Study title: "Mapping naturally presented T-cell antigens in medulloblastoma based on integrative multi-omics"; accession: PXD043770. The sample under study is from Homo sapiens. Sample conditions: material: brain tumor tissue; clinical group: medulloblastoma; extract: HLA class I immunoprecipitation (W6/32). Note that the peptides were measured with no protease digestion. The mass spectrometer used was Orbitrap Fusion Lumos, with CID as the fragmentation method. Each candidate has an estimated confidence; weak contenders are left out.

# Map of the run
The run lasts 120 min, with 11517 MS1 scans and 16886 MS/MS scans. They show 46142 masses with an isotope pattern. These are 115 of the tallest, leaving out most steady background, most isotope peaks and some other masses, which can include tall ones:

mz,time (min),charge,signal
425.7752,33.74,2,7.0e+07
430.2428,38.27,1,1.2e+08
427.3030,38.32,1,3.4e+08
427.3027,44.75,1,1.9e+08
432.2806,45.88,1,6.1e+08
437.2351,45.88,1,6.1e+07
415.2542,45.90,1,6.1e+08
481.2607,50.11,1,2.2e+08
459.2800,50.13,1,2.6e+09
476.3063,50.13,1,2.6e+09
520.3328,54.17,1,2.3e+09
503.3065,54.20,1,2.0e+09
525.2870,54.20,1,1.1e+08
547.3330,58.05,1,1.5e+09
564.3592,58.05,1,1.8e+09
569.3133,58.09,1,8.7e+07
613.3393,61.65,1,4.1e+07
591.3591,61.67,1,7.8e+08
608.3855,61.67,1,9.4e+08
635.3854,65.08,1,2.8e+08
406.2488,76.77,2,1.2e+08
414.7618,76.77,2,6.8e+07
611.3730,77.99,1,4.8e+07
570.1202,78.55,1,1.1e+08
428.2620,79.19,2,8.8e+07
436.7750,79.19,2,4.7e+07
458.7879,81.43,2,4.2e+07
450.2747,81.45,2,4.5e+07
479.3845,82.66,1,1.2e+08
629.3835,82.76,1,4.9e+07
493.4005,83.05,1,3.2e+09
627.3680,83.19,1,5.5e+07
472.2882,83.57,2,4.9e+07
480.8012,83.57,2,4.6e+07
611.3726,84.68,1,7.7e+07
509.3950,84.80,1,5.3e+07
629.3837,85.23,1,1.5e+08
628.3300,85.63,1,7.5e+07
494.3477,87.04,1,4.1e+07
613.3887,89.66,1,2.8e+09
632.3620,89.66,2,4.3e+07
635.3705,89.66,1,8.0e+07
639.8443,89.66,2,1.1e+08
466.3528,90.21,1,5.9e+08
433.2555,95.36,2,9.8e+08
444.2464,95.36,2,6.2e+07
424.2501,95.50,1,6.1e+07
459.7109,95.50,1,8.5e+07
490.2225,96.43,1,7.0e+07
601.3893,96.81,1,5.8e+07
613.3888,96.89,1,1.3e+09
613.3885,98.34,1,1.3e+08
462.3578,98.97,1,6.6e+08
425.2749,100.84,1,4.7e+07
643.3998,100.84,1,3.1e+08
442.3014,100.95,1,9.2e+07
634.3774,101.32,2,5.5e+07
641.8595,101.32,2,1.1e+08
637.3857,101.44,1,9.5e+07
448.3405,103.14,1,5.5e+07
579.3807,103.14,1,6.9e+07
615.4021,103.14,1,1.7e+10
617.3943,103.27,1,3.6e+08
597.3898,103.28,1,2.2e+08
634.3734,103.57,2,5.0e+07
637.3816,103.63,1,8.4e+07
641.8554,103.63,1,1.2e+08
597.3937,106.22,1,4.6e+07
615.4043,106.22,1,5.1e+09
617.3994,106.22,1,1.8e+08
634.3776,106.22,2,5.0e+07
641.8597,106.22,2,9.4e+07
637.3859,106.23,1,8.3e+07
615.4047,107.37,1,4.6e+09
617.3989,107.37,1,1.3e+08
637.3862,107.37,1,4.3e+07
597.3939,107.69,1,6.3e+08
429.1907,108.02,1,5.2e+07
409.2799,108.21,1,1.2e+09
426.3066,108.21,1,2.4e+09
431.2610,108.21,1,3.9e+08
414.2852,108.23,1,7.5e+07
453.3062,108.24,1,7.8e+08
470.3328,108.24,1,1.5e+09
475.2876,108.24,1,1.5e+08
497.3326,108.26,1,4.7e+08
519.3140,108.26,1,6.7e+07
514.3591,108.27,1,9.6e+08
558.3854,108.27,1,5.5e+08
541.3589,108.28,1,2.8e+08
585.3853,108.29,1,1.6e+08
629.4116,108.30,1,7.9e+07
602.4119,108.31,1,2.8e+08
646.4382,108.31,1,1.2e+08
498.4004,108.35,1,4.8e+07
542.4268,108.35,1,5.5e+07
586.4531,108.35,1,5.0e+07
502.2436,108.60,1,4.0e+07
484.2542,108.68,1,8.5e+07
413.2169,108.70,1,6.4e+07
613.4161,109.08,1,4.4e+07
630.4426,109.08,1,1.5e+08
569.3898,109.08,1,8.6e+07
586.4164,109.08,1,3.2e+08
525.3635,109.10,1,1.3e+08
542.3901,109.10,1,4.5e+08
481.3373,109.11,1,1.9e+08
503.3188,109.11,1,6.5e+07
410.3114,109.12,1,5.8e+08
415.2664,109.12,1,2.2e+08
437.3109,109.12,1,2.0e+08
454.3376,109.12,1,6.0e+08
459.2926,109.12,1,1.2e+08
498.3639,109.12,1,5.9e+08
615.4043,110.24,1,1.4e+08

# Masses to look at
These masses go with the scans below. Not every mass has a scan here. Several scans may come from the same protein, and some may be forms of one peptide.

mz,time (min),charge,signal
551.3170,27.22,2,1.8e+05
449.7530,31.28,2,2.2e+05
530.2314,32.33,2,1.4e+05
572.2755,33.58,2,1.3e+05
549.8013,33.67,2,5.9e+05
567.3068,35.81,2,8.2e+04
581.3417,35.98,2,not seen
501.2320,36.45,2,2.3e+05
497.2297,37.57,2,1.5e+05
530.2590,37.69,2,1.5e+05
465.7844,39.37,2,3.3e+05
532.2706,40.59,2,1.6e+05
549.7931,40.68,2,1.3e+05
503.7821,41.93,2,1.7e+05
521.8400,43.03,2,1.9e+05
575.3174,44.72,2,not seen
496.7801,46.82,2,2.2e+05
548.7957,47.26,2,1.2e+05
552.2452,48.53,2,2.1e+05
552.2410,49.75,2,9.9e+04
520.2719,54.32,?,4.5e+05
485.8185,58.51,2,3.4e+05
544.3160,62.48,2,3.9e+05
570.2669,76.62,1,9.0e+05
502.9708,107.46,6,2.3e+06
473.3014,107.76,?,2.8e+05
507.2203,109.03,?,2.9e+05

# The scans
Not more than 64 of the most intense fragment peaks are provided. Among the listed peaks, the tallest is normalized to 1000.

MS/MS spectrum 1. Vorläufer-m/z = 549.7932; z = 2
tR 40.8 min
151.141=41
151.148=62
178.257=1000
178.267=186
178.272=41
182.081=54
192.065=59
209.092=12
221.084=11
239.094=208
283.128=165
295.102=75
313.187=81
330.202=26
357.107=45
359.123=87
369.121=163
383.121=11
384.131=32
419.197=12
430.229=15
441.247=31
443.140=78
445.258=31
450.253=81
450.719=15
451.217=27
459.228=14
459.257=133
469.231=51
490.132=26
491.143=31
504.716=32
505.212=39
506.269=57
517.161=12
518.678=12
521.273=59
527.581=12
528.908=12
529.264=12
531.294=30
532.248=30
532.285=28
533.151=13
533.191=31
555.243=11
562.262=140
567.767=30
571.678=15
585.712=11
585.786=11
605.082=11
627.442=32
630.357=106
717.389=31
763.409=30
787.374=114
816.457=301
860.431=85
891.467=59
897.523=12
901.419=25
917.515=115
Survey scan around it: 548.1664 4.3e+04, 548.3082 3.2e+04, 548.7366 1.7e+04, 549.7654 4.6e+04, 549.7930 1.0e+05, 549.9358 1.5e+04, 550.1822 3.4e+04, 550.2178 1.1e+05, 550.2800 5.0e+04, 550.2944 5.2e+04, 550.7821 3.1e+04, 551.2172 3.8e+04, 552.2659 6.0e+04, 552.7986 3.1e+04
Call: SRLSSVSVTY
How sure: almost certain, 99%
Other contenders: -
Protein: Protein C-ets-2 (ETS2, P15036)
Fragment assignments: {"182.081": "y1", "283.128": "y2", "450.253": "b9-H2O^2+", "451.217": "y4-H2O", "459.257": "b9^2+", "469.231": "y4", "506.269": "y9^2+", "531.294": "b5", "630.357": "b6", "717.389": "b7", "816.457": "b8", "917.515": "b9"}

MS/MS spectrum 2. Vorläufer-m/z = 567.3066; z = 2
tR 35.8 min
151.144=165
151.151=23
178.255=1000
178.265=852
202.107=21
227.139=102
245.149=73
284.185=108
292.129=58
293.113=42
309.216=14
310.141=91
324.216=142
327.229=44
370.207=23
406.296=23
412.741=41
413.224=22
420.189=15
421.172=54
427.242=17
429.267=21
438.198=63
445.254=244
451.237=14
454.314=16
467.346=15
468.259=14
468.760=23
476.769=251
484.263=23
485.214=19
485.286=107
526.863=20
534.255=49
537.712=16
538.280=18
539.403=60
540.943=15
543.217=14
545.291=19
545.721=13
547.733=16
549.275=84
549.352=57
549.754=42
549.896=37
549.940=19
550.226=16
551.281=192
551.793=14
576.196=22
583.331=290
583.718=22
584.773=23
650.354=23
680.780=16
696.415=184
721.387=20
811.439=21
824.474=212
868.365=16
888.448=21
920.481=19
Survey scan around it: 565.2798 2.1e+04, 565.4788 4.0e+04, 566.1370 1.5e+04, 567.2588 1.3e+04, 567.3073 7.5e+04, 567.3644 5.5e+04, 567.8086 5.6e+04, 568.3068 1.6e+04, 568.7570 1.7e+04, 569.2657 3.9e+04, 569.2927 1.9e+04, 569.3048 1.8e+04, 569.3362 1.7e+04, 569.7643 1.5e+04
Call: GRAQAVLQQY
How sure: almost certain, 99%
Other contenders: -
Protein: Vacuolar protein sorting-associated protein 51 homolog (VPS51, Q9UID3)
Fragment assignments: {"292.129": "y2-H2O", "293.113": "y2-NH3", "310.141": "y2", "370.207": "int. LQQ", "412.741": "b8^2+", "413.224": "b4", "420.189": "y3-H2O", "421.172": "y3-NH3", "427.242": "int. RAQA", "438.198": "y3", "468.259": "b9-NH3^2+", "476.769": "b9^2+", "484.263": "b5", "534.255": "y4-NH3", "551.281": "y4", "583.331": "b6", "650.354": "y5", "696.415": "b7", "721.387": "y6", "824.474": "b8", "920.481": "y8"}

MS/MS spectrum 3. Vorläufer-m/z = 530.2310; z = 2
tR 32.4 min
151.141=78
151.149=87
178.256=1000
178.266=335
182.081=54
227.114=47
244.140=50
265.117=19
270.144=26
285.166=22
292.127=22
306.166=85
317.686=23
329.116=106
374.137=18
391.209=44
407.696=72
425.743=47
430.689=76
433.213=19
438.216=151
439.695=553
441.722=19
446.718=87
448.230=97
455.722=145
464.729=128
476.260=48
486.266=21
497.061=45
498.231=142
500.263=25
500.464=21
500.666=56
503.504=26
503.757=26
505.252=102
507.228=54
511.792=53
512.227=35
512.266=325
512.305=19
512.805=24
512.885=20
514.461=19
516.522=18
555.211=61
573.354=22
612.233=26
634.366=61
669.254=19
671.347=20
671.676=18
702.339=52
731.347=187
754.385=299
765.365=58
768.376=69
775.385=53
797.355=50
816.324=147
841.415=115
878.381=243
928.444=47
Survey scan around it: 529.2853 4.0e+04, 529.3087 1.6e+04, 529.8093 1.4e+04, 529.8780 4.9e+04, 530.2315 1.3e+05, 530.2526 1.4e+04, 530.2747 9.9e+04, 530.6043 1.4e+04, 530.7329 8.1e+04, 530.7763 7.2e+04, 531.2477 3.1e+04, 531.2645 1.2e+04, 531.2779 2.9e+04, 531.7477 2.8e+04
Call: SRFGGPEM(+15.99)Y
How sure: almost certain, 99%
Other contenders: -
Protein: E3 ubiquitin-protein ligase DTX3L (DTX3L, Q8TDB6)
Fragment assignments: {"182.081": "y1", "227.114": "b2-NH3", "244.140": "b2", "265.117": "y2-CH4SO", "329.116": "y2", "374.137": "int. PEM(+15.99)", "391.209": "b3", "430.689": "b8-H2O^2+", "439.695": "b8^2+", "448.230": "b4", "498.231": "p-CH4SO^2+", "505.252": "b5", "555.211": "y4", "612.233": "y5", "669.254": "y6", "731.347": "b7", "816.324": "y7", "878.381": "b8"}
Probably co-isolated: RQPDSGISSI (2+), giving b2 285.166, y3 306.166, b7 754.385, y8 775.385, b8 841.415, b9 928.444

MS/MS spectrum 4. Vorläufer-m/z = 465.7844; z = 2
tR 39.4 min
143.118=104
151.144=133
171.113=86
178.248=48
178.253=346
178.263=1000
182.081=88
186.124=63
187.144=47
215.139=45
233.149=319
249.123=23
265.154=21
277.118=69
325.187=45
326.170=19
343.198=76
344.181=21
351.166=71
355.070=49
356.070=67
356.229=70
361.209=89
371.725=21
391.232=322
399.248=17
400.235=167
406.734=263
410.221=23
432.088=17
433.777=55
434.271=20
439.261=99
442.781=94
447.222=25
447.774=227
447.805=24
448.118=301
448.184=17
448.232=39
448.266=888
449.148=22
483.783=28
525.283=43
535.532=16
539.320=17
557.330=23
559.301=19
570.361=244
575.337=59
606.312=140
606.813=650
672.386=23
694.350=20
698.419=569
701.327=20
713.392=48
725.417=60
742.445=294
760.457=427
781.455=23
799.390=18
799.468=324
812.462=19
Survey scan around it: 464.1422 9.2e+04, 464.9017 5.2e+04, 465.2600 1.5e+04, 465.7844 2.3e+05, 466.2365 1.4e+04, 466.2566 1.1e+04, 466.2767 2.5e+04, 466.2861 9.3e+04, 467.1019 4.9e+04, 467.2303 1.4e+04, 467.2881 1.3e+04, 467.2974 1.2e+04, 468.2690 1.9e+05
Call: GLGKTLQTI
How sure: about even, 50%
Other contenders: GLGKTIQTI, about even, 50%
Mass alone cannot separate the I and L versions.
Protein: SWI/SNF-related matrix-associated actin-dependent regulator of chromatin subfamily A member 5 (SMARCA5, O60264) (or a close relative)
Fragment assignments under the best match: {"143.118": "a2", "171.113": "b2", "215.139": "y2-H2O", "233.149": "y2", "343.198": "y3-H2O", "344.181": "y3-NH3", "356.229": "b4", "361.209": "y3", "371.725": "y7-H2O^2+", "391.232": "b8-H2O^2+", "400.235": "b8^2+", "439.261": "b5-H2O", "557.330": "y5-H2O", "570.361": "b6", "575.337": "y5", "698.419": "b7", "742.445": "y7-H2O", "760.457": "y7", "781.455": "b8-H2O", "799.468": "b8"}

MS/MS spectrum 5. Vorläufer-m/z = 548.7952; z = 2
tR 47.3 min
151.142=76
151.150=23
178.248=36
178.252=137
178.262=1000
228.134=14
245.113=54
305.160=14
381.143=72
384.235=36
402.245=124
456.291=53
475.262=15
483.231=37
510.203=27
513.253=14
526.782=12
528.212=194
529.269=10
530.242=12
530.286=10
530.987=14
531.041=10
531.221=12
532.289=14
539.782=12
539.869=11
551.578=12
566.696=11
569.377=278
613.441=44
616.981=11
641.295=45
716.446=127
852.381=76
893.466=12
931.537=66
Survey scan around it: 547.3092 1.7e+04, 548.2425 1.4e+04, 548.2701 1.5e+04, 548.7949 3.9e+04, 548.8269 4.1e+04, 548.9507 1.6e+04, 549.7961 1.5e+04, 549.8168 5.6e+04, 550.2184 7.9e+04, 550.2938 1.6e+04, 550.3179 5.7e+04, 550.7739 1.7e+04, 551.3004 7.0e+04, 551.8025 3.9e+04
Call: SRVLIFSQM(+15.99)
How sure: almost certain, 99%
Other contenders: -
Protein: SWI/SNF-related matrix-associated actin-dependent regulator of chromatin subfamily A member 5 (SMARCA5, O60264) (or a close relative)
Fragment assignments: {"381.143": "y3", "402.245": "b7^2+", "456.291": "b4", "510.203": "y4-H2O", "528.212": "y4", "539.782": "p-H2O^2+", "569.377": "b5", "641.295": "y5", "716.446": "b6", "931.537": "b8"}

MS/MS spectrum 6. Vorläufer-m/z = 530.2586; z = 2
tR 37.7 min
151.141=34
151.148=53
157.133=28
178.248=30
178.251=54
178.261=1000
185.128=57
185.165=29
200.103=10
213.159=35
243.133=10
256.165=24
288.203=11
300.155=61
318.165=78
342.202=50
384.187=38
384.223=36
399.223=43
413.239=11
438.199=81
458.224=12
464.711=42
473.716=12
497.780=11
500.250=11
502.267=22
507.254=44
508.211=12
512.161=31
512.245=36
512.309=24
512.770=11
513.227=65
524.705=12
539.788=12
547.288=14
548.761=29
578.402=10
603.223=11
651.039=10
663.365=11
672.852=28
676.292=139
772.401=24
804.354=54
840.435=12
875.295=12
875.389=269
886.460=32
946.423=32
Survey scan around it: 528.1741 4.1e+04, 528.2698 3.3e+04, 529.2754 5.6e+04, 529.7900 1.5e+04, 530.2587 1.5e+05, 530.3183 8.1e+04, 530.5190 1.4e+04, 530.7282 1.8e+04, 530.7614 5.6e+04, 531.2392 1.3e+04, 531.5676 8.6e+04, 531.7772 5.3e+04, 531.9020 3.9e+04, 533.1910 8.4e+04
Call: LAAQYEHDL
How sure: almost certain, 99%
Other contenders: -
Protein: GTP-binding nuclear protein Ran (RAN, P62826)
Fragment assignments: {"157.133": "a2", "185.128": "b2", "256.165": "b3", "384.187": "y3", "384.223": "b4", "438.199": "y7^2+", "464.711": "b8^2+", "473.716": "y8^2+", "513.227": "y4", "547.288": "b5", "676.292": "y5", "804.354": "y6", "875.389": "y7", "946.423": "y8"}

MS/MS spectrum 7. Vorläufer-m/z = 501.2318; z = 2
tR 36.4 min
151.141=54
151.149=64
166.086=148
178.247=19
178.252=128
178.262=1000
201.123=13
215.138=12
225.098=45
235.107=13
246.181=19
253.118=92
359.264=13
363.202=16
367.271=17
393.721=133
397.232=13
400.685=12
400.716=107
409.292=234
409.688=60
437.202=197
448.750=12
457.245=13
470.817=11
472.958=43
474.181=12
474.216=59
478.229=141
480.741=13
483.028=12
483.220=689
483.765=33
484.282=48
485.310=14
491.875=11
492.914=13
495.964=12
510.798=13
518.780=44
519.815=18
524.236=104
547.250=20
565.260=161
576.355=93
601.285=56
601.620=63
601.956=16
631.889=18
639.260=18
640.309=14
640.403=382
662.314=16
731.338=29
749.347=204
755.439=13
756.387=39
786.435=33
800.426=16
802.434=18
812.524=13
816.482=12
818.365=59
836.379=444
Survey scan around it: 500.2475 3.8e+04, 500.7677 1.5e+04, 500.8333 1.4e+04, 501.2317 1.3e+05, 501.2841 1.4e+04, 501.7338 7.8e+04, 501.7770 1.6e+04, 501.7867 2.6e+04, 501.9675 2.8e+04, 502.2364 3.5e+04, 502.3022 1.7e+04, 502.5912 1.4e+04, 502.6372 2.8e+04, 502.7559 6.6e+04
Call: KSFDSPSSF
How sure: almost certain, 99%
Other contenders: -
Protein: Zinc finger protein 441 (ZNF441, Q8N8Z8)
Fragment assignments: {"166.086": "y1", "235.107": "y2-H2O", "253.118": "y2", "363.202": "b3", "409.688": "b8-H2O^2+", "437.202": "y4", "478.229": "b4", "524.236": "y5", "547.250": "b5-H2O", "565.260": "b5", "639.260": "y6", "662.314": "b6", "731.338": "b7-H2O", "749.347": "b7", "818.365": "b8-H2O", "836.379": "b8"}

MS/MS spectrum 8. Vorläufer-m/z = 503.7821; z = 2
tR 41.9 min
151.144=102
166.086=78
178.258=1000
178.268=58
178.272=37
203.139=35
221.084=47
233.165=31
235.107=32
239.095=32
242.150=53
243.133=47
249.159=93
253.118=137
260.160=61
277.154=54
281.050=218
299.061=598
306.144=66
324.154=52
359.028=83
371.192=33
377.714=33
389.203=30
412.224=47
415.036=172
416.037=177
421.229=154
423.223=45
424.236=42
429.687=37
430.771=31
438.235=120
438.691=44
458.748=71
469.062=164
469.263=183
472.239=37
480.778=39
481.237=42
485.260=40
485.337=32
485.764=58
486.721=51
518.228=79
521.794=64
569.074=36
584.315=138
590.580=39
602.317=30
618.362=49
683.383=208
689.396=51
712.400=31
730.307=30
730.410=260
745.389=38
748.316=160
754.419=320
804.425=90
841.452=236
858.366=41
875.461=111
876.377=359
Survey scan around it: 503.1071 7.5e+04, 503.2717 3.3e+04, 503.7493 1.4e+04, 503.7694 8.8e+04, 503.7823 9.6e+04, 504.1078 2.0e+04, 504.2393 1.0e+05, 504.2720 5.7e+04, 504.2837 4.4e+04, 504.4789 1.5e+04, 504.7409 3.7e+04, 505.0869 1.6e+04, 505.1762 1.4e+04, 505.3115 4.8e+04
Call: YLKGGVADAL
How sure: almost certain, 99%
Other contenders: -
Protein: Cytochrome c oxidase subunit 7A2, mitochondrial (COX7A2, P14406)
Fragment assignments: {"203.139": "y2", "249.159": "a2", "277.154": "b2", "371.192": "y4-H2O", "389.203": "y4", "438.235": "b9^2+", "602.317": "y7", "618.362": "b6", "689.396": "b7", "712.400": "y8-H2O", "730.410": "y8", "804.425": "b8", "875.461": "b9"}
Probably co-isolated: RQLGEVASF (2+), giving y1 166.086, y2 253.118, y3 324.154, y4 423.223, b5 584.315, b6 683.383, b7 754.419, b8 841.452

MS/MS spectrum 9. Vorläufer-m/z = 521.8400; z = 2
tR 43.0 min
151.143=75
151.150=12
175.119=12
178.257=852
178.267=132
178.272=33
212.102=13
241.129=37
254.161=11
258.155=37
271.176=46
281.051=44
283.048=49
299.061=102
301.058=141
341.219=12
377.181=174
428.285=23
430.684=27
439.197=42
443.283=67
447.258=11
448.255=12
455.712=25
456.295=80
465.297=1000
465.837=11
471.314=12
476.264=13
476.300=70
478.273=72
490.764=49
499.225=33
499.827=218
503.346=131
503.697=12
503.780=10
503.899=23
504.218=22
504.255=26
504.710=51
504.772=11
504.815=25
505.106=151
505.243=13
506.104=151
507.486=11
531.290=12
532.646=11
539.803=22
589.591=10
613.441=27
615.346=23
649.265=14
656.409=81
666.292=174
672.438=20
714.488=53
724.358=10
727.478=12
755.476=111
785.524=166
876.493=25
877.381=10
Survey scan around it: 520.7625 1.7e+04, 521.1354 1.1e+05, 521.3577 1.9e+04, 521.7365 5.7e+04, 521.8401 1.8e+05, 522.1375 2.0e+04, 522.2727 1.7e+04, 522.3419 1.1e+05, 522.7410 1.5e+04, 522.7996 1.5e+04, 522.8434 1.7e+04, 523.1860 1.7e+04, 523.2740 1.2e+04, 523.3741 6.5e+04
Call: TRATILVRL
How sure: highly likely, 90%
Other contenders: -
Protein: Nitric oxide synthase 3 (NOS3, P29474)
Fragment assignments: {"241.129": "b2-NH3", "258.155": "b2", "271.176": "y2-NH3", "456.295": "b8^2+", "471.314": "y8^2+", "613.441": "y5", "656.409": "b6", "714.488": "y6", "727.478": "a7", "755.476": "b7", "785.524": "y7"}

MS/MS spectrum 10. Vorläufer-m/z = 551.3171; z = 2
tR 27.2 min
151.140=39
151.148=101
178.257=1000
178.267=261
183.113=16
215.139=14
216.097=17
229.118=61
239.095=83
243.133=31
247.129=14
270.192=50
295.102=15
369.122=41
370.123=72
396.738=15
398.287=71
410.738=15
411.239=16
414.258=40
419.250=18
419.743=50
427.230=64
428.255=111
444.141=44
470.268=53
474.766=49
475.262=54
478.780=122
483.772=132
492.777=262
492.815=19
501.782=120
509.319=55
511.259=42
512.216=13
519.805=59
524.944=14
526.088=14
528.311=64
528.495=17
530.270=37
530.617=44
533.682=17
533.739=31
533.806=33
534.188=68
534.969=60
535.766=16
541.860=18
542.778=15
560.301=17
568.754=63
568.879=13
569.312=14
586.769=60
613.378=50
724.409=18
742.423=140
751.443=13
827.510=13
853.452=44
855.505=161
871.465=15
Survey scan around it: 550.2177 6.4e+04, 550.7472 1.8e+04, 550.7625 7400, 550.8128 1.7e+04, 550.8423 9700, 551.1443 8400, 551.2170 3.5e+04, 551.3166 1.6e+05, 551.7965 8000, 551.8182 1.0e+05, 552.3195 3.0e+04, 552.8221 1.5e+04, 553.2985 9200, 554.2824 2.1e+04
Call: RIKSQELEV
How sure: almost certain, 99%
Other contenders: -
Protein: Cytoplasmic dynein 1 heavy chain 1 (DYNC1H1, Q14204)
Fragment assignments: {"229.118": "y2-H2O", "247.129": "y2", "270.192": "b2", "398.287": "b3", "419.250": "b7-H2O^2+", "419.743": "b7-NH3^2+", "428.255": "b7^2+", "483.772": "b8-H2O^2+", "492.777": "b8^2+", "613.378": "b5", "724.409": "b6-H2O", "742.423": "b6", "827.510": "a7", "855.505": "b7"}

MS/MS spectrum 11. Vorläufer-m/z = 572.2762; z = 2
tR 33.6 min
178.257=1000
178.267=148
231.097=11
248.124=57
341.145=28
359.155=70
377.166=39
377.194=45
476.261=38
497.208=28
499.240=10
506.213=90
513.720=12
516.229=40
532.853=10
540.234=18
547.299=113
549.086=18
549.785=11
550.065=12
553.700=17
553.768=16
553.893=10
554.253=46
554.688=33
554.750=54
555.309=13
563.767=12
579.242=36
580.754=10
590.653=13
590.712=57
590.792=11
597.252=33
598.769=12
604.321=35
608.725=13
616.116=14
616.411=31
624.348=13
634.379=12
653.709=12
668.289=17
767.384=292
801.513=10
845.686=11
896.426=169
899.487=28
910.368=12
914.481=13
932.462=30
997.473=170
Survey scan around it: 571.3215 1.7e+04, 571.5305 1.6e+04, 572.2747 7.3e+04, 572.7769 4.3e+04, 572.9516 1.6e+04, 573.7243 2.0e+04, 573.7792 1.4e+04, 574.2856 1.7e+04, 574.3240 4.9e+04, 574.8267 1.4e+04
Call: GYRVAGYETQ
How sure: almost certain, 99%
Other contenders: -
Protein: Cytotoxic granule associated RNA binding protein TIA1 (TIA1, P31483)
Fragment assignments: {"231.097": "y2-NH3", "248.124": "y2", "359.155": "y3-H2O", "377.166": "y3", "377.194": "b3", "476.261": "b4", "499.240": "b9^2+", "540.234": "y4", "547.299": "b5", "563.767": "p-NH3^2+", "579.242": "y5-H2O", "597.252": "y5", "604.321": "b6", "668.289": "y6", "767.384": "b7", "896.426": "b8", "997.473": "b9"}

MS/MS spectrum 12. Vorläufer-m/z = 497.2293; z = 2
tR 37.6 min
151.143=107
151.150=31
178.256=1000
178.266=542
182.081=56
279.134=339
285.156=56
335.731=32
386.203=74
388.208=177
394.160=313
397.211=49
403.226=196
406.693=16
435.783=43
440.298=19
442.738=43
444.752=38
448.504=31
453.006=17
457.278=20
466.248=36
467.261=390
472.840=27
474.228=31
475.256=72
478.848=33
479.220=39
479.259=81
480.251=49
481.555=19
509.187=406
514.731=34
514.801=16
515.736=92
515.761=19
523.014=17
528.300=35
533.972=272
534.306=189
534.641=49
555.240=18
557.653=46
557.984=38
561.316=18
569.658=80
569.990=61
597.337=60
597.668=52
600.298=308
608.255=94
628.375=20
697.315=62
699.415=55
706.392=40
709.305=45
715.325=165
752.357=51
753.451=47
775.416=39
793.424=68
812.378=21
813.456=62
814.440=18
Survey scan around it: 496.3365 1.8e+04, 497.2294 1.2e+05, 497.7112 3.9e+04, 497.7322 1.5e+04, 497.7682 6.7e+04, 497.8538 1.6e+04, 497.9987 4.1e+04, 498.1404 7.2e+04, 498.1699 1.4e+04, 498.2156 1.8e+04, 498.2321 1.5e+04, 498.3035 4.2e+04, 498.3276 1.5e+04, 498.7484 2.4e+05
Call: VGQTVDDPY
How sure: almost certain, 99%
Other contenders: -
Protein: Cofilin-1 (CFL1, P23528)
Fragment assignments: {"182.081": "y1", "279.134": "y2", "285.156": "b3", "386.203": "b4", "394.160": "y3", "467.261": "b5-H2O", "509.187": "y4", "600.298": "b6", "608.255": "y5", "697.315": "b7-H2O", "709.305": "y6", "715.325": "b7", "812.378": "b8"}

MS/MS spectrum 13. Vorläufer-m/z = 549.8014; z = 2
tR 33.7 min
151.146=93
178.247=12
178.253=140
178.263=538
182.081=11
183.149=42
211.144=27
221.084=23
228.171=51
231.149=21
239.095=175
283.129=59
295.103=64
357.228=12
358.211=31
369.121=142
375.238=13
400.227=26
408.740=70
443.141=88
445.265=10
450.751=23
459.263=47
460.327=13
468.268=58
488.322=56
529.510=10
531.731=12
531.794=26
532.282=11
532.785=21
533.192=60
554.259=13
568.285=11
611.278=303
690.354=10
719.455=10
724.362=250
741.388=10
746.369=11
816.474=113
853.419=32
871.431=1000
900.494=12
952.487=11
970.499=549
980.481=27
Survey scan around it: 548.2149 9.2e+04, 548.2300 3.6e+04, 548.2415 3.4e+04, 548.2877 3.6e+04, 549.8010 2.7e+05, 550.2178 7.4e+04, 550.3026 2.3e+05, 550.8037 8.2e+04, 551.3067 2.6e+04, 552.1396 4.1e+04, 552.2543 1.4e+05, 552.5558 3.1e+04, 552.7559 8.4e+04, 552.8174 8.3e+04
Call: KVFLGRDTY
How sure: almost certain, 99%
Other contenders: -
Protein: Asparagine synthetase [glutamine-hydrolyzing] (ASNS, P08243)
Fragment assignments: {"182.081": "y1", "211.144": "b2-NH3", "228.171": "b2", "283.129": "y2", "357.228": "b3-H2O", "358.211": "b3-NH3", "375.238": "b3", "400.227": "b7-NH3^2+", "408.740": "b7^2+", "450.751": "b8-NH3^2+", "459.263": "b8^2+", "460.327": "a4", "488.322": "b4", "554.259": "y4", "611.278": "y5", "724.362": "y6", "816.474": "b7", "853.419": "y7-H2O", "871.431": "y7", "900.494": "b8-NH3", "952.487": "y8-H2O", "970.499": "y8"}

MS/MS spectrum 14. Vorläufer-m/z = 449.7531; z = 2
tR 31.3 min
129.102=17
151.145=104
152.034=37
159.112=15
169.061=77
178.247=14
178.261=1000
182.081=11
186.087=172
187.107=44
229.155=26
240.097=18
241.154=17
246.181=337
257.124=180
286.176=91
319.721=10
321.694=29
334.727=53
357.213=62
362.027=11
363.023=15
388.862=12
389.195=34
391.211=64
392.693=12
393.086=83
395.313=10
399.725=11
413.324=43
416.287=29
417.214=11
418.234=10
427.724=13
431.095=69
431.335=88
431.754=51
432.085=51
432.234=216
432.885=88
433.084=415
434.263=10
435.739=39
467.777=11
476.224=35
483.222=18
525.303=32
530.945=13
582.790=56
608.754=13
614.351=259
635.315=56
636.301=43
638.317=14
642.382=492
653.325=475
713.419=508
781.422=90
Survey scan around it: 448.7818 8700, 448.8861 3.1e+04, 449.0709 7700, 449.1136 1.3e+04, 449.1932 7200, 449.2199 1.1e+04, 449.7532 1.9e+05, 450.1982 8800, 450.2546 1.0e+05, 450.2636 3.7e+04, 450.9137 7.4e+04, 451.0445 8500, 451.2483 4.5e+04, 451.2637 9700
Call: GQAPEGLKV
How sure: almost certain, 99%
Other contenders: -
Protein: Zinc finger protein 609 (ZNF609, O15014)
Fragment assignments: {"169.061": "b2-NH3", "186.087": "b2", "229.155": "y2-NH3", "240.097": "b3-NH3", "246.181": "y2", "257.124": "b3", "321.694": "y6^2+", "357.213": "y7^2+", "391.211": "b8^2+", "416.287": "y4", "483.222": "b5", "525.303": "int. PEGLK", "635.315": "b7-H2O", "636.301": "b7-NH3", "642.382": "y6", "653.325": "b7", "713.419": "y7", "781.422": "b8"}

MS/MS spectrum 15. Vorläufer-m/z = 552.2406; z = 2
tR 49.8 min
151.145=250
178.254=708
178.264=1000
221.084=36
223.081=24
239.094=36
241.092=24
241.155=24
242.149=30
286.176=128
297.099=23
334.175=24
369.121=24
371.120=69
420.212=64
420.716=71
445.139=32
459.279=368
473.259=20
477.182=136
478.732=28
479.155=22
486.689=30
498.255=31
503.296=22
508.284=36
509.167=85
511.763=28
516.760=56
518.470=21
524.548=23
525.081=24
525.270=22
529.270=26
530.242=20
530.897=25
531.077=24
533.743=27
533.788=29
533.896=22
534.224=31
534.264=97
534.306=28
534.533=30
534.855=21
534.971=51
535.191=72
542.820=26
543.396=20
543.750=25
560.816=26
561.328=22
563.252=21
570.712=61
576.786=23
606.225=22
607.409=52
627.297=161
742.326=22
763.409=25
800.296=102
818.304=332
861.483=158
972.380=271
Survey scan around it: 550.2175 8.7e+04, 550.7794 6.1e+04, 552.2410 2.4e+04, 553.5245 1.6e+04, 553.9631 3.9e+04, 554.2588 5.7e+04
Call: TALPDEDDDL
How sure: almost certain, 99%
Other contenders: -
Protein: GTP-binding nuclear protein Ran (RAN, P62826)
Fragment assignments: {"286.176": "b3", "477.182": "y4", "498.255": "b5", "606.225": "y5", "627.297": "b6", "742.326": "b7", "800.296": "y7-H2O", "818.304": "y7", "972.380": "b9"}

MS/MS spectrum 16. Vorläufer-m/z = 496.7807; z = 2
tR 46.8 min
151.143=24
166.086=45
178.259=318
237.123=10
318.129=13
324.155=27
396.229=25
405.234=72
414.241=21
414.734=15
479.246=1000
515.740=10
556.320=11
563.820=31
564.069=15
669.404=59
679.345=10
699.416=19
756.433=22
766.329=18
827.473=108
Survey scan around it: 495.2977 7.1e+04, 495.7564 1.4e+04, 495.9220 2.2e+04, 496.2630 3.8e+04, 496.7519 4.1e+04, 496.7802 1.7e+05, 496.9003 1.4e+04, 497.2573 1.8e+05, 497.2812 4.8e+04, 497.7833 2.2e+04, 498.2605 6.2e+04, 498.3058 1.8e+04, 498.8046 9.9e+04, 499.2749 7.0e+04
Call: RLQASISAF
How sure: highly likely, 85%
Other contenders: SRAGIAISAF, less likely, 10%
Different peptides fit this precursor.
Protein: Inverted formin-2 (INF2, Q27J81)
Fragment assignments under the best match: {"166.086": "y1", "237.123": "y2", "324.155": "y3", "405.234": "b8-H2O^2+", "414.241": "b8^2+", "556.320": "b5", "669.404": "b6", "756.433": "b7", "827.473": "b8"}

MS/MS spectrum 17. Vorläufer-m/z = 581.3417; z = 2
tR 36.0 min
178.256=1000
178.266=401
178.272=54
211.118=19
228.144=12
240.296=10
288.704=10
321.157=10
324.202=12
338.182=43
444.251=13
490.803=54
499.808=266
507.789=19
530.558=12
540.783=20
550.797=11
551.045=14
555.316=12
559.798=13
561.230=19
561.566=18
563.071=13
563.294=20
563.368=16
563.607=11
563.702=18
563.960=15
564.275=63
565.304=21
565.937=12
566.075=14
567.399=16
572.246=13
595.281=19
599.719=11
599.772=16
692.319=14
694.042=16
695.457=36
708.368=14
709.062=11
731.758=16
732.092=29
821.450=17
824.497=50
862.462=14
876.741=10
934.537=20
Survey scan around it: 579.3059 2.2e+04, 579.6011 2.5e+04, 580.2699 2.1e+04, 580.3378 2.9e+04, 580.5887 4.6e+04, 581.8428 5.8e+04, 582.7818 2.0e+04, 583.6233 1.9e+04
Call: ARILIQERY
How sure: highly likely, 90%
Other contenders: -
Protein: Splicing factor 3A subunit 1 (SF3A1, Q15459)
Fragment assignments: {"211.118": "b2-NH3", "228.144": "b2", "321.157": "y2-NH3", "324.202": "b3-NH3", "338.182": "y2", "490.803": "b8^2+", "567.399": "b5", "595.281": "y4", "695.457": "b6", "708.368": "y5", "821.450": "y6", "824.497": "b7", "934.537": "y7"}

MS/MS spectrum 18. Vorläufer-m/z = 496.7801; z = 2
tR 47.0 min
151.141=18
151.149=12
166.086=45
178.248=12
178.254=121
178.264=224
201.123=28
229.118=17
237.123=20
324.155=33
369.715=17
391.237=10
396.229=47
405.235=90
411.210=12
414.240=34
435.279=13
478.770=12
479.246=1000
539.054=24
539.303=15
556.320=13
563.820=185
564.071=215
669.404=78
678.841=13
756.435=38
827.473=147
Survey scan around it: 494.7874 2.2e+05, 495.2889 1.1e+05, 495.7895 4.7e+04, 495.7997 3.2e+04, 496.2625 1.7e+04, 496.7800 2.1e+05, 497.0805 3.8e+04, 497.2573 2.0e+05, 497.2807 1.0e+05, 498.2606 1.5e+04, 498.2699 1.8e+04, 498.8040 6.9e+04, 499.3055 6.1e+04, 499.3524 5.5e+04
The same precursor as scan 16 and at about the same time. Shared peaks include scan 16's b5, b6, b7, b8, b8^2+, y1, y2 and y3.
Call: RLQASISAF
How sure: highly likely, 85%
Other contenders: SRAGIAISAF, less likely, 15%
Different peptides fit this precursor.
Protein: Inverted formin-2 (INF2, Q27J81)
Fragment assignments under the best match: {"166.086": "y1", "237.123": "y2", "324.155": "y3", "369.715": "b7-H2O^2+", "405.235": "b8-H2O^2+", "414.240": "b8^2+", "556.320": "b5", "669.404": "b6", "756.435": "b7", "827.473": "b8"}

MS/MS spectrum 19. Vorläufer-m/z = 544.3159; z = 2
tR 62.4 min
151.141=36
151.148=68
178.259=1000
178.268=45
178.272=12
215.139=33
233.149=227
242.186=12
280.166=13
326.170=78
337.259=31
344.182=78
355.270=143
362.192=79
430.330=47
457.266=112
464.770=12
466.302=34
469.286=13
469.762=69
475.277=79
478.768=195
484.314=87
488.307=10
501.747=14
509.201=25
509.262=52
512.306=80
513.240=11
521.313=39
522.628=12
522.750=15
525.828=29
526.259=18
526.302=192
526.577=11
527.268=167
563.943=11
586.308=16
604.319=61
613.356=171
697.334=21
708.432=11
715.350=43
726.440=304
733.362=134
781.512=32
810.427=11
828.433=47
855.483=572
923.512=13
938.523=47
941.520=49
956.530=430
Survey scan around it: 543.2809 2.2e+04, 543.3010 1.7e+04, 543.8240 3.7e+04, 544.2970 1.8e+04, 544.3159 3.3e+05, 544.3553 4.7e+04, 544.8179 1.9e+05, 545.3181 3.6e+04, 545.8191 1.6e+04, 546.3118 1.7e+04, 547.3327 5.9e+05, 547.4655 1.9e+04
Call: KLIEELETL
How sure: almost certain, 99%
Other contenders: -
Protein: cAMP-responsive element modulator (CREM, Q03060)
Fragment assignments: {"215.139": "y2-H2O", "233.149": "y2", "242.186": "b2", "337.259": "b3-H2O", "344.182": "y3-H2O", "355.270": "b3", "362.192": "y3", "457.266": "y4-H2O", "466.302": "b4-H2O", "469.762": "b8-H2O^2+", "475.277": "y4", "478.768": "b8^2+", "484.314": "b4", "586.308": "y5-H2O", "604.319": "y5", "613.356": "b5", "708.432": "b6-H2O", "715.350": "y6-H2O", "726.440": "b6", "733.362": "y6", "828.433": "y7-H2O", "855.483": "b7", "938.523": "b8-H2O", "941.520": "y8-H2O", "956.530": "b8"}

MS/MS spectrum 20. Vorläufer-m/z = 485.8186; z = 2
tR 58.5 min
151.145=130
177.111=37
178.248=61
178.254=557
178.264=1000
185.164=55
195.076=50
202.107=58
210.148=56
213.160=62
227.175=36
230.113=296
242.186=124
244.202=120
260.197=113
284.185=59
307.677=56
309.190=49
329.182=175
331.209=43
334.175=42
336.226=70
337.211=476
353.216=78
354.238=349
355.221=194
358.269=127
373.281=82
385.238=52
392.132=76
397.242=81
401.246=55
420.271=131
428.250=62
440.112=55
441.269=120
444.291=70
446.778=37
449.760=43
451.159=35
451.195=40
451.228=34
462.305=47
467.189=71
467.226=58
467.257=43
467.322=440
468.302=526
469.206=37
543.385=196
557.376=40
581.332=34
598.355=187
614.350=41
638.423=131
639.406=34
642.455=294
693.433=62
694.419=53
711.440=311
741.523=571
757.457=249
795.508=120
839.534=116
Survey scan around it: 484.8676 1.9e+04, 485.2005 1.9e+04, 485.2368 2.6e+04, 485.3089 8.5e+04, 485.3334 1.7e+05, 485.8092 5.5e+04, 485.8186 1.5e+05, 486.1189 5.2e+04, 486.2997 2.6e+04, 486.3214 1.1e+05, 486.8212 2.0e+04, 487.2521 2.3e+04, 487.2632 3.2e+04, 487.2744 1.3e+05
Call: TQVVGILKI
How sure: almost certain, 99%
Other contenders: -
Protein: F-actin-capping protein subunit alpha-2 (CAPZA2, P47755)
Fragment assignments: {"230.113": "b2", "242.186": "y2-H2O", "260.197": "y2", "329.182": "b3", "373.281": "y3", "420.271": "b8^2+", "428.250": "b4", "467.257": "b5-H2O", "543.385": "y5", "581.332": "b6-NH3", "598.355": "b6", "642.455": "y6", "693.433": "b7-H2O", "694.419": "b7-NH3", "711.440": "b7", "741.523": "y7", "839.534": "b8"}

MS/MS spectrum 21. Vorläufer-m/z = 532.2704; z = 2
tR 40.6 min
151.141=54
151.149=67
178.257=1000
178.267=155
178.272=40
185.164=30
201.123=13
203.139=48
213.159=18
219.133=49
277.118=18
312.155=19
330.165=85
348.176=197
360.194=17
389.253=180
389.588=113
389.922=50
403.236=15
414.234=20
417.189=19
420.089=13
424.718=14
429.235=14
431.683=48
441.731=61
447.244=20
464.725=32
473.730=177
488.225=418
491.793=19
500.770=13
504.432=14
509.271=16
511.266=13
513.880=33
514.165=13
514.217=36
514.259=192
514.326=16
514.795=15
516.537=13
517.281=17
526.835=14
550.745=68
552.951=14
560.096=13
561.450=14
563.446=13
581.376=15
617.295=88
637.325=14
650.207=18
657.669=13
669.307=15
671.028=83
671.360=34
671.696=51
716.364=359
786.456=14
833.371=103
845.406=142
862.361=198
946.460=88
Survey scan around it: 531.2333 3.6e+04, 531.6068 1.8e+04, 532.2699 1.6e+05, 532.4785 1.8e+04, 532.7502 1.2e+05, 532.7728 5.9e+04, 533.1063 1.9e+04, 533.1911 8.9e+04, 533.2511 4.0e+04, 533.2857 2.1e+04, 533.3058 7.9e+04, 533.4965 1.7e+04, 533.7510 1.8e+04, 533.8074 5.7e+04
Call: IVM(+15.99)QEVETV
How sure: almost certain, 99%
Other contenders: -
Protein: Cytoplasmic dynein 1 heavy chain 1 (DYNC1H1, Q14204)
Fragment assignments: {"185.164": "a2", "201.123": "y2-H2O", "213.159": "b2", "219.133": "y2", "330.165": "y3-H2O", "348.176": "y3", "360.194": "b3", "429.235": "y4-H2O", "447.244": "y4", "617.295": "b5", "716.364": "b6", "833.371": "y7-H2O", "845.406": "b7", "946.460": "b8"}

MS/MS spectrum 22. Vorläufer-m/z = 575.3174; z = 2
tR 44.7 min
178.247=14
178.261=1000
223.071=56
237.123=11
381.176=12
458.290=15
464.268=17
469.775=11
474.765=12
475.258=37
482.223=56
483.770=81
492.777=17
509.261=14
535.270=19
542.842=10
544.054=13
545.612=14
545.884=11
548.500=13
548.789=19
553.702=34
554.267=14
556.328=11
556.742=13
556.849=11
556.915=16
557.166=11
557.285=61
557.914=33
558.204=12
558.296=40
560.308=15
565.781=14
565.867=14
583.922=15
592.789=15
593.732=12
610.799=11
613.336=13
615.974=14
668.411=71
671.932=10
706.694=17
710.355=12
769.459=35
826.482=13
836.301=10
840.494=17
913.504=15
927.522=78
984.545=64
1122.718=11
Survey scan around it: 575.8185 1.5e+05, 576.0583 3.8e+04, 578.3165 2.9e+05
Call: KQLNAITGSAF
How sure: almost certain, 98%
Other contenders: -
Protein: Netrin receptor DCC (DCC, P43146)
Fragment assignments: {"237.123": "y2", "381.176": "y4", "482.223": "y5", "483.770": "b10-H2O^2+", "492.777": "b10^2+", "668.411": "b6", "769.459": "b7", "826.482": "b8", "913.504": "b9", "984.545": "b10"}

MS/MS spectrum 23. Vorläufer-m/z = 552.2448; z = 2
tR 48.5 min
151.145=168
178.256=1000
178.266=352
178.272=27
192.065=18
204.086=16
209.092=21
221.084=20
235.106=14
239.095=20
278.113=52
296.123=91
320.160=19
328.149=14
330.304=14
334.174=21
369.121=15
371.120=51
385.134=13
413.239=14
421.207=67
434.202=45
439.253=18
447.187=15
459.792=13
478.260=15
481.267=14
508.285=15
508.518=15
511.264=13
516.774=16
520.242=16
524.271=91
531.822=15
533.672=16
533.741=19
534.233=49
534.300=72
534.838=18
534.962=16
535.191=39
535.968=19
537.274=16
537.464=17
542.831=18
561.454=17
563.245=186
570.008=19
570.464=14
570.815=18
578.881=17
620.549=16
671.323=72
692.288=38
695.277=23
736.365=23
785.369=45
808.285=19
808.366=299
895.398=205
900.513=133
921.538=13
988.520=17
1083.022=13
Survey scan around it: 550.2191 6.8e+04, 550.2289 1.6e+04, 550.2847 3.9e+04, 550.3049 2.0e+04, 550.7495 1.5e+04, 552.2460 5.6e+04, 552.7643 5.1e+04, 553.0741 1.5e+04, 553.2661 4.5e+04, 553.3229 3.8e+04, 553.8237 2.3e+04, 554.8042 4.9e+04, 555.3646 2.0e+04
Call: unidentified

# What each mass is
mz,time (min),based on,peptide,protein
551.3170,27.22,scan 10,RIKSQELEV,DYNC1H1
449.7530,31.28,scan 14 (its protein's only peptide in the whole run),GQAPEGLKV,ZNF609 (rests on one peptide)
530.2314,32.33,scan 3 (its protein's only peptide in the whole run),SRFGGPEM(+15.99)Y,DTX3L (rests on one peptide)
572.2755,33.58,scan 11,GYRVAGYETQ,TIA1
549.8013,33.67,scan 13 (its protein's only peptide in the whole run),KVFLGRDTY,ASNS (rests on one peptide)
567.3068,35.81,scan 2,GRAQAVLQQY,VPS51
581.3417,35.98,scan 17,ARILIQERY,SF3A1
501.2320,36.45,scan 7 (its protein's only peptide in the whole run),KSFDSPSSF,ZNF441 (rests on one peptide)
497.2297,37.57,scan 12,VGQTVDDPY,CFL1
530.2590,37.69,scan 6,LAAQYEHDL,RAN
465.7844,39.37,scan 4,GLGKTLQTI (I or L uncertain),SMARCA5 (or a close relative)
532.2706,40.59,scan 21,IVM(+15.99)QEVETV,DYNC1H1
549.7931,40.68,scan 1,SRLSSVSVTY,ETS2
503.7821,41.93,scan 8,YLKGGVADAL,COX7A2
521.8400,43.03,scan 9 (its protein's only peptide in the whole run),TRATILVRL,NOS3 (rests on one peptide)
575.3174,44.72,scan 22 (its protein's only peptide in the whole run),KQLNAITGSAF,DCC (rests on one peptide)
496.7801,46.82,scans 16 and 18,RLQASISAF,INF2
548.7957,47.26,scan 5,SRVLIFSQM(+15.99),SMARCA5 (or a close relative)
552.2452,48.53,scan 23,unknown,-
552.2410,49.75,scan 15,TALPDEDDDL,RAN
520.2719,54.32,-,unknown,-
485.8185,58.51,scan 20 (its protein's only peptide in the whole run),TQVVGILKI,CAPZA2 (rests on one peptide)
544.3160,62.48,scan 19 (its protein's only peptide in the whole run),KLIEELETL,CREM (rests on one peptide)
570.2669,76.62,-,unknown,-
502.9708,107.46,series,"probably an ethoxylated polymer, one of a series with steps of C2H4O",-
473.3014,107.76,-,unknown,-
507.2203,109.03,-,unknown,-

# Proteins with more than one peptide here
- Scans 4 and 5: 2 peptides of SWI/SNF-related matrix-associated actin-dependent regulator of chromatin subfamily A member 5 (SMARCA5, O60264). These scans cover residues 208-216 and 500-508 of its 1052 residues. Each could also come from a close relative.
- Scans 6 and 15: 2 peptides of GTP-binding nuclear protein Ran (RAN, P62826). These scans cover residues 193-201 and 207-216 of its 216 residues.
- Scans 10 and 21: 2 peptides of Cytoplasmic dynein 1 heavy chain 1 (DYNC1H1, Q14204). These scans cover residues 3223-3231 and 3789-3797 of its 4646 residues.